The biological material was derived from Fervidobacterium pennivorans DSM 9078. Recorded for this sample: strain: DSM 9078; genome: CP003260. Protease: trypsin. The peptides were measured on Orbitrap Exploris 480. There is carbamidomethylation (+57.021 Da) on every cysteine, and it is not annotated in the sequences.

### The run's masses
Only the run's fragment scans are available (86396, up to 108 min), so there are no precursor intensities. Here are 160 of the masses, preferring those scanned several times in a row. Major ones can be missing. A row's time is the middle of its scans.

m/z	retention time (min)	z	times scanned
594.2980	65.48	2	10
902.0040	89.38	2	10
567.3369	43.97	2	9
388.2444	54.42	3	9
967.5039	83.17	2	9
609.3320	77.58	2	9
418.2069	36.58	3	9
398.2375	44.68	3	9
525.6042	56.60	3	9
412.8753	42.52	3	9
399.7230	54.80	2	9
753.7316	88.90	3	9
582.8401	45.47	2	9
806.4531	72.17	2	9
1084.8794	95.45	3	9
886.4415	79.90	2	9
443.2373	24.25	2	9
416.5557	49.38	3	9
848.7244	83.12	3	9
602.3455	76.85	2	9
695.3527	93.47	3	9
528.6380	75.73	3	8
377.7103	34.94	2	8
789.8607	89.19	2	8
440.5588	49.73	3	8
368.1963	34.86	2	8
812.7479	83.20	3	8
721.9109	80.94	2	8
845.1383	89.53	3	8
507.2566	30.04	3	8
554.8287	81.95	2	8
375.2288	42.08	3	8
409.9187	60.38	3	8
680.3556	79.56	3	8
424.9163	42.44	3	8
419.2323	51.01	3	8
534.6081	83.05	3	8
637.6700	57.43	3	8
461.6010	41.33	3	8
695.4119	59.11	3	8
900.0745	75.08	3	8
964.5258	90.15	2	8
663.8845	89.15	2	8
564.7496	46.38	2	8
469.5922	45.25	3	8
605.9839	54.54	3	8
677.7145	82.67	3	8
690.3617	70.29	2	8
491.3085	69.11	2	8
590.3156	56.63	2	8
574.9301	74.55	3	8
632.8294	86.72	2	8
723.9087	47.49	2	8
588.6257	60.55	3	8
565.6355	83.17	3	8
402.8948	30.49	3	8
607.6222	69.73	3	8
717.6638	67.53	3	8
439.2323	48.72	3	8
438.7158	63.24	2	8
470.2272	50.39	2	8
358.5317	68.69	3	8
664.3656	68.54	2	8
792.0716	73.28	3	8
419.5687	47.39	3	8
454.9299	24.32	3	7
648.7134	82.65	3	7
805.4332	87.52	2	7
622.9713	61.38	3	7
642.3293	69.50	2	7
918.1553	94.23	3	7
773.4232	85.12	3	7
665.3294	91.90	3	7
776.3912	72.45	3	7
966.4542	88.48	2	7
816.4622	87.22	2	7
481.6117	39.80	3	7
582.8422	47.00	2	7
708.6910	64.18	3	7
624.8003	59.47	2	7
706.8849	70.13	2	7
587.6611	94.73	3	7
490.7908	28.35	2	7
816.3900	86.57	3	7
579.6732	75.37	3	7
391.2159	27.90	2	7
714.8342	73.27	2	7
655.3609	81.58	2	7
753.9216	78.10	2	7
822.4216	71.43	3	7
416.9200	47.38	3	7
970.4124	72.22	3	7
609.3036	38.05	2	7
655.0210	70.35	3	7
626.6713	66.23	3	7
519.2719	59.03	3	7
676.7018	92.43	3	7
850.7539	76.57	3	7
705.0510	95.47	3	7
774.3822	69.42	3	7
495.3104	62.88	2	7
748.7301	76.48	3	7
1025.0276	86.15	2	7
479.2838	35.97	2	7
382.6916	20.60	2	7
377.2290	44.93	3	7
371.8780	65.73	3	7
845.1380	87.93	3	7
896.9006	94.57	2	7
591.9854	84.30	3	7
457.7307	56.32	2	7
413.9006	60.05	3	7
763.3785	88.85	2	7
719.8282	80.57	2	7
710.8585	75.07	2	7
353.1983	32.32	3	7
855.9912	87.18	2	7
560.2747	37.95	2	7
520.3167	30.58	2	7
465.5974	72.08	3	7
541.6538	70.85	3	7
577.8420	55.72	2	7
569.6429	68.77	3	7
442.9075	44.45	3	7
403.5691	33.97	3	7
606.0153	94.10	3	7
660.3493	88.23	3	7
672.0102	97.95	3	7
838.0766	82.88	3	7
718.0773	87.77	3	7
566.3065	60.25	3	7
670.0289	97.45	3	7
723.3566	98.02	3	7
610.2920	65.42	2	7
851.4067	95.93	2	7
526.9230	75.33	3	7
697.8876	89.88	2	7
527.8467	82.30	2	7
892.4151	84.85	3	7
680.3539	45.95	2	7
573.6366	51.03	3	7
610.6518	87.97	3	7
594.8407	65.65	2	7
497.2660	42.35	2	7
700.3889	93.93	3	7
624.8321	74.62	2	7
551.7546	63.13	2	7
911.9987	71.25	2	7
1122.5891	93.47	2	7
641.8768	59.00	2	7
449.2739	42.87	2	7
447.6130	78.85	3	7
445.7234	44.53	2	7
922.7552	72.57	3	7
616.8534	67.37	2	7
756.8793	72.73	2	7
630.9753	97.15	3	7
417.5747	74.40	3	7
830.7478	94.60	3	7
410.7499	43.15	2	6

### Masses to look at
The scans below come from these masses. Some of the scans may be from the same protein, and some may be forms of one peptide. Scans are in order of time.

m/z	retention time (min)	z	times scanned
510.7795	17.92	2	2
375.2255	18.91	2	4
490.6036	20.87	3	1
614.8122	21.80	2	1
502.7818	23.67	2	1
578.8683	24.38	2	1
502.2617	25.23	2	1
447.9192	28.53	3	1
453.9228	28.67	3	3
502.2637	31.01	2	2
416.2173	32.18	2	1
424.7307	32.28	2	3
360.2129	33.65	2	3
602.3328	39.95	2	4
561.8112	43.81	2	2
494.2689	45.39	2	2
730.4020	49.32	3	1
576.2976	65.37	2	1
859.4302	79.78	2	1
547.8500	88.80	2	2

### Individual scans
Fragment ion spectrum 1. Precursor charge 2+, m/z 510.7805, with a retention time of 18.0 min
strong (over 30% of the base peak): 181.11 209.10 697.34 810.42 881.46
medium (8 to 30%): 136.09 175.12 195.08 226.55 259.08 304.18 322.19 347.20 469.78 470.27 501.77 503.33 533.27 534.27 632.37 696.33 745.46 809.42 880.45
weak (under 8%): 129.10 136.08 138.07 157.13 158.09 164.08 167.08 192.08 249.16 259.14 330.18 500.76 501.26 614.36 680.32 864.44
Peptide: QM[Oxidation]IESLKR - 90%
Peaks accounted for: 158.09 = y1-NH3; 175.12 = y1; 259.08 = b2-NH3; 501.77 = parent-H2O^2+; 503.33 = y4; 614.36 = y5-H2O; 632.37 = y5; 745.46 = y6
Apparently also in the isolation window: HALYGEATR (2+), giving 209.10 = b2; 322.19 = b3; 347.20 = y3; 533.27 = y5; 696.33 = y6; 809.42 = y7; 880.45 = y8

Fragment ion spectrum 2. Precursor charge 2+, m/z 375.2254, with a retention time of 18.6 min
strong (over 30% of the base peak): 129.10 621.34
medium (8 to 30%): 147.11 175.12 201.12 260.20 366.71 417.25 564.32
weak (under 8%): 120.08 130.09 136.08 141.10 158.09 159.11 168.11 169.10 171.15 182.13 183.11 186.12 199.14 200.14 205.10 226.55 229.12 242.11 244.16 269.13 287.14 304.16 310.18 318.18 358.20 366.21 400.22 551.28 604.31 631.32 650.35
Peptide: no peptide assigned

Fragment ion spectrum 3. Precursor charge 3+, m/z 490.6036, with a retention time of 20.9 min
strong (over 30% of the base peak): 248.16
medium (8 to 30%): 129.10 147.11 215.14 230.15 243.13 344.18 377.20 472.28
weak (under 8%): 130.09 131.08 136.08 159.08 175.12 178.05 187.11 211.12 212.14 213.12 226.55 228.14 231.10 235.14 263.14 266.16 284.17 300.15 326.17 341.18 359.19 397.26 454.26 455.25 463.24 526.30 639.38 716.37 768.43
Peptide: IKSANSTELEIHK - 90%
Peaks accounted for: 129.10 = y1-H2O; 130.09 = y1-NH3; 147.11 = y1; 266.16 = y2-H2O; 284.17 = y2; 397.26 = y3; 526.30 = y4; 639.38 = y5; 768.43 = y6

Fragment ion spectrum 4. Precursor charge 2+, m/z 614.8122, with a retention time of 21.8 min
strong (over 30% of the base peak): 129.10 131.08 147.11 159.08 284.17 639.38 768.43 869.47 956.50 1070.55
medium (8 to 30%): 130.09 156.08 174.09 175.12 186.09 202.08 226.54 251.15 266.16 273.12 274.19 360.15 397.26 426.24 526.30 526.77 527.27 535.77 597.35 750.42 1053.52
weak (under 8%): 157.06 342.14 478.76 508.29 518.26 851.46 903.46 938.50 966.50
Relative to scan 3, the neutral mass is about 241.18 Da lighter. Shared peaks include that scan's y1, y2, y3, y4, y5 and y6.
Peptide: SANSTELEIHK - 99%
Peaks accounted for: 129.10 = y1-H2O; 130.09 = y1-NH3; 131.08 = a2; 147.11 = y1; 159.08 = b2; 174.09 = int. NS-CO; 186.09 = int. AN; 202.08 = int. NS; 251.15 = int. IH; 266.16 = y2-H2O; 273.12 = b3; 284.17 = y2; 342.14 = b4-H2O; 360.15 = b4; 397.26 = y3; 426.24 = y7-H2O^2+; 478.76 = y8^2+; 508.29 = y4-H2O; 526.30 = y4; 526.77 = y9-H2O^2+; 527.27 = y9-NH3^2+; 535.77 = y9^2+; 639.38 = y5; 750.42 = y6-H2O; 768.43 = y6; 851.46 = y7-H2O; 869.47 = y7; 938.50 = y8-H2O; 956.50 = y8; 1053.52 = y9-NH3; 1070.55 = y9

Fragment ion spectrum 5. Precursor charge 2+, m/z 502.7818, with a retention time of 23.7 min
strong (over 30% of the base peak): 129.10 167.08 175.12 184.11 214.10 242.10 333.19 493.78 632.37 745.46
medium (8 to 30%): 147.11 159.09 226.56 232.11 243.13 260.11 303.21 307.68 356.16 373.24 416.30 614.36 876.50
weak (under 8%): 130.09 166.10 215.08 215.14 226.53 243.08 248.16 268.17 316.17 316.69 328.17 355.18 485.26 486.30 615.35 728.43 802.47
Against scan 1, this peptide measures about 16.00 Da lighter. Shared peaks include scan 1's y1, y5 and y6.
Peptide: QMIESLKR - 99%
Peaks accounted for: 175.12 = y1; 232.11 = a2; 242.10 = b2-H2O; 243.08 = b2-NH3; 260.11 = b2; 303.21 = y2; 307.68 = y5-H2O^2+; 316.69 = y5^2+; 355.18 = b3-H2O; 356.16 = b3-NH3; 373.24 = y6^2+; 416.30 = y3; 486.30 = y4-NH3; 493.78 = parent-H2O^2+; 614.36 = y5-H2O; 615.35 = y5-NH3; 632.37 = y5; 728.43 = y6-NH3; 745.46 = y6; 876.50 = y7

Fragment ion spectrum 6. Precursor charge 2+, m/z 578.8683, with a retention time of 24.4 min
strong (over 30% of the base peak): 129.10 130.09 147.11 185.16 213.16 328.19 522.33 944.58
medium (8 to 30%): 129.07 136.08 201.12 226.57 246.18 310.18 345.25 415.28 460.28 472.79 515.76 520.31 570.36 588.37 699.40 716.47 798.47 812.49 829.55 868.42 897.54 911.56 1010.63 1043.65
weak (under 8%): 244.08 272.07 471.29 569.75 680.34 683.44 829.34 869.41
Peptide: IVDIKKDVVK - 99%
Peaks accounted for: 129.10 = y1-H2O; 130.09 = y1-NH3; 147.11 = y1; 185.16 = a2; 213.16 = b2; 246.18 = y2; 310.18 = b3-H2O; 328.19 = b3; 345.25 = y3; 415.28 = y7^2+; 460.28 = y4; 471.29 = int. KKDV; 472.79 = y8^2+; 522.33 = y9^2+; 570.36 = parent-NH3^2+; 588.37 = y5; 716.47 = y6; 812.49 = b7; 829.55 = y7; 911.56 = b8; 944.58 = y8; 1010.63 = b9; 1043.65 = y9

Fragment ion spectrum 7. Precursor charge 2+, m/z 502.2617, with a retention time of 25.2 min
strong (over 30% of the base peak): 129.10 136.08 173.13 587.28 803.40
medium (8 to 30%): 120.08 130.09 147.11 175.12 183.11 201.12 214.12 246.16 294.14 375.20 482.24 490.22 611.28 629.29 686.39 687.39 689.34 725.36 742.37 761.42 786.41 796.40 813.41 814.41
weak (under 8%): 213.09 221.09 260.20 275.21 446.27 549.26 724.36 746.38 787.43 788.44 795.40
Peptide: SIGGNELASR - 99%
Peaks accounted for: 173.13 = a2; 175.12 = y1; 183.11 = b2-H2O; 201.12 = b2; 446.27 = y4; 724.36 = b8-H2O; 742.37 = b8; 746.38 = y7; 803.40 = y8

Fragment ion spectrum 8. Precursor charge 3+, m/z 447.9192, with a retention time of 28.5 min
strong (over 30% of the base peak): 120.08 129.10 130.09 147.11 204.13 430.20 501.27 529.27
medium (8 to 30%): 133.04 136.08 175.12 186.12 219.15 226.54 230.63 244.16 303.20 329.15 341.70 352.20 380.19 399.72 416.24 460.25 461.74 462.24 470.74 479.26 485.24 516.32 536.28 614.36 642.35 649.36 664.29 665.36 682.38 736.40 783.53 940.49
Peptide: RGDTVIT[Dehydrated]TGGVVGK - 45%; RGDTVITT[Dehydrated]GGVVGK - 45%
Same sequence; the site is what is uncertain.
Peaks accounted for (best match): 129.10 = y1-H2O; 130.09 = y1-NH3; 147.11 = y1; 186.12 = y2-H2O; 204.13 = y2; 303.20 = y3; 329.15 = b3; 341.70 = y8-H2O^2+; 430.20 = b4; 461.74 = b10-H2O^2+; 470.74 = b10^2+; 501.27 = a5; 516.32 = y6; 529.27 = b5; 614.36 = a6; 642.35 = b6; 682.38 = y8-H2O; 940.49 = b10

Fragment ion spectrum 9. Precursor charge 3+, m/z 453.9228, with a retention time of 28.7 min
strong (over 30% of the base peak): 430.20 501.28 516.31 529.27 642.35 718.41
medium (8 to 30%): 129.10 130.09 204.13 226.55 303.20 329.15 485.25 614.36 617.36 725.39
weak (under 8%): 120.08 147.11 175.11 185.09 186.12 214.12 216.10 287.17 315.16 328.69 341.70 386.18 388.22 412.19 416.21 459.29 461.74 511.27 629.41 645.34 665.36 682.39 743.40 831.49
Peptide: RGDTVITTGGVVGK - 99%
Peaks accounted for: 129.10 = y1-H2O; 130.09 = y1-NH3; 147.11 = y1; 186.12 = y2-H2O; 204.13 = y2; 214.12 = int. GGV; 216.10 = int. TGG; 303.20 = y3; 315.16 = int. TGGV; 329.15 = b3; 412.19 = b4-H2O; 430.20 = b4; 459.29 = y5; 501.28 = a5; 516.31 = y6; 529.27 = b5; 614.36 = a6; 617.36 = y7; 642.35 = b6; 718.41 = y8; 725.39 = b7-H2O; 743.40 = b7; 831.49 = y9

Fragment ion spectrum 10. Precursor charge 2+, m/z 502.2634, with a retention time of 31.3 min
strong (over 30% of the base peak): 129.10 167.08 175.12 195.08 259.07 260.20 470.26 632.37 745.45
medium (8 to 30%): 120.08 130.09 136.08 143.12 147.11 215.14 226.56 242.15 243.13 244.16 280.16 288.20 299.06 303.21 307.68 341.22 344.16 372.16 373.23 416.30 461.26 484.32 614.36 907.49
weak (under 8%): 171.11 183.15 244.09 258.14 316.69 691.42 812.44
Compared with scan 1, the neutral mass is about 17.03 Da lighter. The peaks in common include scan 1's y1, y5 and y6.
Peptide: [Gln->pyro-Glu]-QM[Oxidation]IESLKR - 90%
Peaks accounted for: 175.12 = y1; 195.08 = b2-CH4SO; 215.14 = int. IE-CO; 243.13 = int. IE; 259.07 = b2; 303.21 = y2; 307.68 = y5-H2O^2+; 316.69 = y5^2+; 344.16 = a3; 372.16 = b3; 373.23 = y6^2+; 416.30 = y3; 470.26 = parent-CH4SO^2+; 614.36 = y5-H2O; 632.37 = y5; 745.45 = y6

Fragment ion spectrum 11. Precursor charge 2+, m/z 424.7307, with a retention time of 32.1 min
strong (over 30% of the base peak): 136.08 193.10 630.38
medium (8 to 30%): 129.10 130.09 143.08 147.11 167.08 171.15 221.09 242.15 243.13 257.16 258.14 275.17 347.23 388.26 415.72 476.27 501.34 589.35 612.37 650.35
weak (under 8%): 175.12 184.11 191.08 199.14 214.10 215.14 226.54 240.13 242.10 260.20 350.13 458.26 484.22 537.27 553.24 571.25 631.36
Against scan 5, the neutral mass is about 156.10 Da lighter. Shifted by that mass: scan 5's y2 to 147.11 (y1 here), y3 to 260.20 (y2 here), y5 to 476.27 (y4 here), y6 to 589.35 (y5 here).
Peptide: QMIESLK - 99%
Peaks accounted for: 129.10 = y1-H2O; 130.09 = y1-NH3; 147.11 = y1; 242.10 = b2-H2O; 260.20 = y2; 347.23 = y3; 415.72 = parent-H2O^2+; 458.26 = y4-H2O; 476.27 = y4; 484.22 = b4-H2O; 571.25 = b5-H2O; 589.35 = y5

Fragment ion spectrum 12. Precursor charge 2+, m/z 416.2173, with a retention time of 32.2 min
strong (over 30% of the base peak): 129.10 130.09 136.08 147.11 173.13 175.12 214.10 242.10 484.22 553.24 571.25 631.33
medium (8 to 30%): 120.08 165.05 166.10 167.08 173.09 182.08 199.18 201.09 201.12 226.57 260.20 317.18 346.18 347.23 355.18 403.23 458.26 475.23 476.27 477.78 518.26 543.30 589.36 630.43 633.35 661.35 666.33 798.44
Against scan 11, the neutral mass is about 17.03 Da lighter. Recurring here: that scan's y1, y2, y3, y4 and y5.
Peptide: [Gln->pyro-Glu]-QMIESLK - 99%
Peaks accounted for: 129.10 = y1-H2O; 130.09 = y1-NH3; 147.11 = y1; 260.20 = y2; 347.23 = y3; 458.26 = y4-H2O; 476.27 = y4; 589.36 = y5
Apparently also in the isolation window: YMRPLLENGR (3+), giving 175.12 = y1; 346.18 = y3; 475.23 = y4; 661.35 = b5; 798.44 = y7

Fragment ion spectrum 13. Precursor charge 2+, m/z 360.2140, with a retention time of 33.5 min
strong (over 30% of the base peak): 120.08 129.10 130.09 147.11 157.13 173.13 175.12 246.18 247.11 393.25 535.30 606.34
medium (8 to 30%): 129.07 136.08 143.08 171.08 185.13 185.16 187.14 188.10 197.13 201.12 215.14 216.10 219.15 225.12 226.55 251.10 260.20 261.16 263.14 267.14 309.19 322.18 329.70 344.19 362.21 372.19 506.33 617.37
Peptide: IAVGGFR - 50%; IAGFVGR - 10%
The evidence is split between these peptides.
Peaks accounted for (best match): 120.08 = immonium F; 157.13 = a2; 175.12 = y1; 185.13 = b2; 535.30 = y5; 606.34 = y6

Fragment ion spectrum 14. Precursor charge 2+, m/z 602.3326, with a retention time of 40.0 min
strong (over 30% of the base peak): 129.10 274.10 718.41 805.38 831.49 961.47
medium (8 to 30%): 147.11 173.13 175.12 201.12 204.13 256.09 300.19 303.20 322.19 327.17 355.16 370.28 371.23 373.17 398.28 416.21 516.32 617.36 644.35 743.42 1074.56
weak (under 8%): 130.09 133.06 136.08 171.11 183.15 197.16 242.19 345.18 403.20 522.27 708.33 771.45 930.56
Relative to scan 9, this peptide measures about 156.10 Da lighter. Recurring here: scan 9's y1, y2, y3, y6, y7, y8 and y9. Shifted by that mass: scan 9's b4 to 274.10 (b3 here), b5 to 373.17 (b4 here).
Peptide: GDTVITTGGVVGK - 99%
Peaks accounted for: 129.10 = y1-H2O; 130.09 = y1-NH3; 147.11 = y1; 204.13 = y2; 256.09 = b3-H2O; 274.10 = b3; 303.20 = y3; 345.18 = a4; 355.16 = b4-H2O; 373.17 = b4; 516.32 = y6; 617.36 = y7; 718.41 = y8; 831.49 = y9; 930.56 = y10

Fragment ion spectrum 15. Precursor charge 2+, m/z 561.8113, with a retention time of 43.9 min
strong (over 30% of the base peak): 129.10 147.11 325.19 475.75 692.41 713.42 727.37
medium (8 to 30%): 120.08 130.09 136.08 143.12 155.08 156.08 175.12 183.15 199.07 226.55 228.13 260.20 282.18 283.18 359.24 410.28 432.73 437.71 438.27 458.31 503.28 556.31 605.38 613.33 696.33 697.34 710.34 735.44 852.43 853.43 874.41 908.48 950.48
Peptide: KAEKYINEK - 45%; VTVIYEATAR - 5%
The evidence is split between these peptides.
Peaks accounted for (best match): 129.10 = y1-H2O; 130.09 = y1-NH3; 136.08 = immonium Y; 147.11 = y1; 503.28 = y4
Apparently also in the isolation window: ESSESFVIAR (2+), giving 175.12 = y1; 359.24 = y3; 458.31 = y4; 605.38 = y5; 692.41 = y6; 908.48 = y8

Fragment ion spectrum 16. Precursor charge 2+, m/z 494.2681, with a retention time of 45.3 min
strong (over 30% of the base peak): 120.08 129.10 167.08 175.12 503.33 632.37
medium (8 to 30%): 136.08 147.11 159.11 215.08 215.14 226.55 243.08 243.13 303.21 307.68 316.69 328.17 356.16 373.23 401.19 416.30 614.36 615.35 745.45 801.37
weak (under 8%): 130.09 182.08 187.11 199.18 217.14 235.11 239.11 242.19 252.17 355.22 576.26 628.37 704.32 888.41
Relative to scan 10, this peptide measures about 15.99 Da lighter. Recurring here: scan 10's y1, y2, y3, y5, y5^2+, y6 and y6^2+. Shifted by that mass: scan 10's b2 to 243.08, b3 to 356.16.
Peptide: [Gln->pyro-Glu]-QMIESLKR - 99%
Peaks accounted for: 175.12 = y1; 215.08 = a2; 215.14 = int. IE-CO; 242.19 = int. LK; 243.08 = b2; 243.13 = int. IE; 252.17 = y4^2+; 303.21 = y2; 307.68 = y5-H2O^2+; 316.69 = y5^2+; 328.17 = a3; 356.16 = b3; 373.23 = y6^2+; 416.30 = y3; 503.33 = y4; 614.36 = y5-H2O; 632.37 = y5; 745.45 = y6

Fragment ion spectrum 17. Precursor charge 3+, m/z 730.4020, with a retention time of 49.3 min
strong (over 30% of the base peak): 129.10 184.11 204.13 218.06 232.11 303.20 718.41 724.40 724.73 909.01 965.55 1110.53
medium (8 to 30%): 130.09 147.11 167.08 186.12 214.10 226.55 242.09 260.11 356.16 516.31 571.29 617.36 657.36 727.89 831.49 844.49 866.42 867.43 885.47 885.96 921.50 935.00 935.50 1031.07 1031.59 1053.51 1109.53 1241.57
Against scan 9, this peptide measures about 829.44 Da heavier. Recurring here: scan 9's y1, y2, y3, y6, y7, y8 and y9.
Peptide: QMIESLKRGDTVITTGGVVGK - 99%
Peaks accounted for: 129.10 = y1-H2O; 130.09 = y1-NH3; 147.11 = y1; 186.12 = y2-H2O; 204.13 = y2; 232.11 = a2; 242.09 = b2-H2O; 260.11 = b2; 303.20 = y3; 356.16 = b3-NH3; 516.31 = y6; 571.29 = b10-NH3^2+; 617.36 = y7; 718.41 = y8; 724.40 = parent-H2O^3+; 724.73 = parent-NH3^3+; 727.89 = b13-NH3^2+; 831.49 = y9; 844.49 = y17^2+; 885.47 = b17-H2O^2+; 885.96 = b17-NH3^2+; 909.01 = y18^2+; 935.00 = b18-H2O^2+; 935.50 = b18-NH3^2+; 965.55 = y19^2+; 1031.07 = y20^2+

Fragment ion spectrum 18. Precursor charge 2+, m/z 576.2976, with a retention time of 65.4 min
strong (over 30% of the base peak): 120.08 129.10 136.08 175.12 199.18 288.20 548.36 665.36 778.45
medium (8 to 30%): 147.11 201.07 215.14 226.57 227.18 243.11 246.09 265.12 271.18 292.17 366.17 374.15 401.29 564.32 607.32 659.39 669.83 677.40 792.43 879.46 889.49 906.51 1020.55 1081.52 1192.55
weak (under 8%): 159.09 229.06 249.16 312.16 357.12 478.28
Peptide: MNQLTFELR - 99%
Peaks accounted for: 120.08 = immonium F; 175.12 = y1; 229.06 = b2-NH3; 246.09 = b2; 271.18 = y2-NH3; 288.20 = y2; 357.12 = b3-NH3; 374.15 = b3; 564.32 = y4; 665.36 = y5; 778.45 = y6; 889.49 = y7-NH3; 906.51 = y7; 1020.55 = y8

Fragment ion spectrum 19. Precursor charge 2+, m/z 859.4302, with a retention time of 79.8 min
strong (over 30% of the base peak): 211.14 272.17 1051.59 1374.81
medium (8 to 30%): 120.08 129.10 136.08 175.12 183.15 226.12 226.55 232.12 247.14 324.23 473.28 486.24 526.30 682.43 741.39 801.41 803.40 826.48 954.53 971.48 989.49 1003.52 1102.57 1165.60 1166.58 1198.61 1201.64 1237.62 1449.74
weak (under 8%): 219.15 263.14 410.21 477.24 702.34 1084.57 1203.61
Peptide: FGLYAYSIGGNELASR - 90%
Peaks accounted for: 120.08 = immonium F; 136.08 = immonium Y; 175.12 = y1; 803.40 = y8; 1003.52 = y10; 1166.58 = y11; 1237.62 = y12
Apparently also in the isolation window: STAKEGQVSTIVPLLPQGSPITVPR (3+), giving 272.17 = y2; 682.43 = y6; 702.34 = b7; 801.41 = b8; 826.48 = y8; 954.53 = y9; 989.49 = b10; 1051.59 = y10; 1102.57 = b11; 1201.64 = b12; 1374.81 = y13

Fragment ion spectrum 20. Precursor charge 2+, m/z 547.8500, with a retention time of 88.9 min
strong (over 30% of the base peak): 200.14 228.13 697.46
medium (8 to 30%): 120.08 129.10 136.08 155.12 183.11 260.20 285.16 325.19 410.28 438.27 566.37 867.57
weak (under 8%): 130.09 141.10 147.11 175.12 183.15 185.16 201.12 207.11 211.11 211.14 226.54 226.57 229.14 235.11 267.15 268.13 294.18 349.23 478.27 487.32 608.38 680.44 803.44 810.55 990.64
Peptide: K[Acetyl]NILIPINK - 30%; [Acetyl]-KNILIPINK - 5%
Same sequence; the site is what is uncertain.
Peaks accounted for (best match): 129.10 = y1-H2O; 130.09 = y1-NH3; 147.11 = y1; 267.15 = b2-H2O; 268.13 = b2-NH3; 285.16 = b2; 349.23 = y6^2+; 697.46 = y6; 810.55 = y7

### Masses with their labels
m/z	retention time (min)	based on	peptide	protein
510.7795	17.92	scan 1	QM[Oxidation]IESLKR	Protein translocase subunit yajC (H9UE71)
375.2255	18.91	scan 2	unassigned	-
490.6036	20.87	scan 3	IKSANSTELEIHK	Protein translocase subunit yajC (H9UE71)
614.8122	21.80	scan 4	SANSTELEIHK	Protein translocase subunit yajC (H9UE71)
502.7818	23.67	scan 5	QMIESLKR	Protein translocase subunit yajC (H9UE71)
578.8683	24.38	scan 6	IVDIKKDVVK	Protein translocase subunit yajC (H9UE71)
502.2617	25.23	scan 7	SIGGNELASR	Monosaccharide ABC transporter membrane protein, CUT2 family (H9U9W5)
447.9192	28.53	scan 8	RGDTVIT[Dehydrated]TGGVVGK (site uncertain)	Protein translocase subunit yajC (H9UE71)
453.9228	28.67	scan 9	RGDTVITTGGVVGK	Protein translocase subunit yajC (H9UE71)
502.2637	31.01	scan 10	[Gln->pyro-Glu]-QM[Oxidation]IESLKR	Protein translocase subunit yajC (H9UE71)
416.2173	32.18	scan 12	[Gln->pyro-Glu]-QMIESLK	Protein translocase subunit yajC (H9UE71)
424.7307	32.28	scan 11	QMIESLK	Protein translocase subunit yajC (H9UE71)
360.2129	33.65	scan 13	IAVGGFR (uncertain)	-
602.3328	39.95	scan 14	GDTVITTGGVVGK	Protein translocase subunit yajC (H9UE71)
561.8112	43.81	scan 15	KAEKYINEK (only a guess)	Glycosyltransferase (A0A7V4FG06), if the peptide is right
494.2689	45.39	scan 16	[Gln->pyro-Glu]-QMIESLKR	Protein translocase subunit yajC (H9UE71)
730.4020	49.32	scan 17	QMIESLKRGDTVITTGGVVGK	Protein translocase subunit yajC (H9UE71)
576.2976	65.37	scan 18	MNQLTFELR	Conserved protein of DIM6/NTAB family (H9UEJ6)
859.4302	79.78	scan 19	FGLYAYSIGGNELASR	Monosaccharide ABC transporter membrane protein, CUT2 family (H9U9W5)
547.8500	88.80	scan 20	K[Acetyl]NILIPINK (only a guess)	Glycosyltransferase (A0A7V4FG06), if the peptide is right

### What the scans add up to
- Scans 1, 3, 4, 5, 6, 8, 9, 10, 11, 12, 14, 16 and 17: 8 peptides of Protein translocase subunit yajC (Ferpe_1761, H9UE71). These scans cover residues 58-101 of its 122 residues.
- Scans 7 and 19: 2 peptides of Monosaccharide ABC transporter membrane protein, CUT2 family (Ferpe_0155, H9U9W5). These scans cover residues 184-199 of its 309 residues.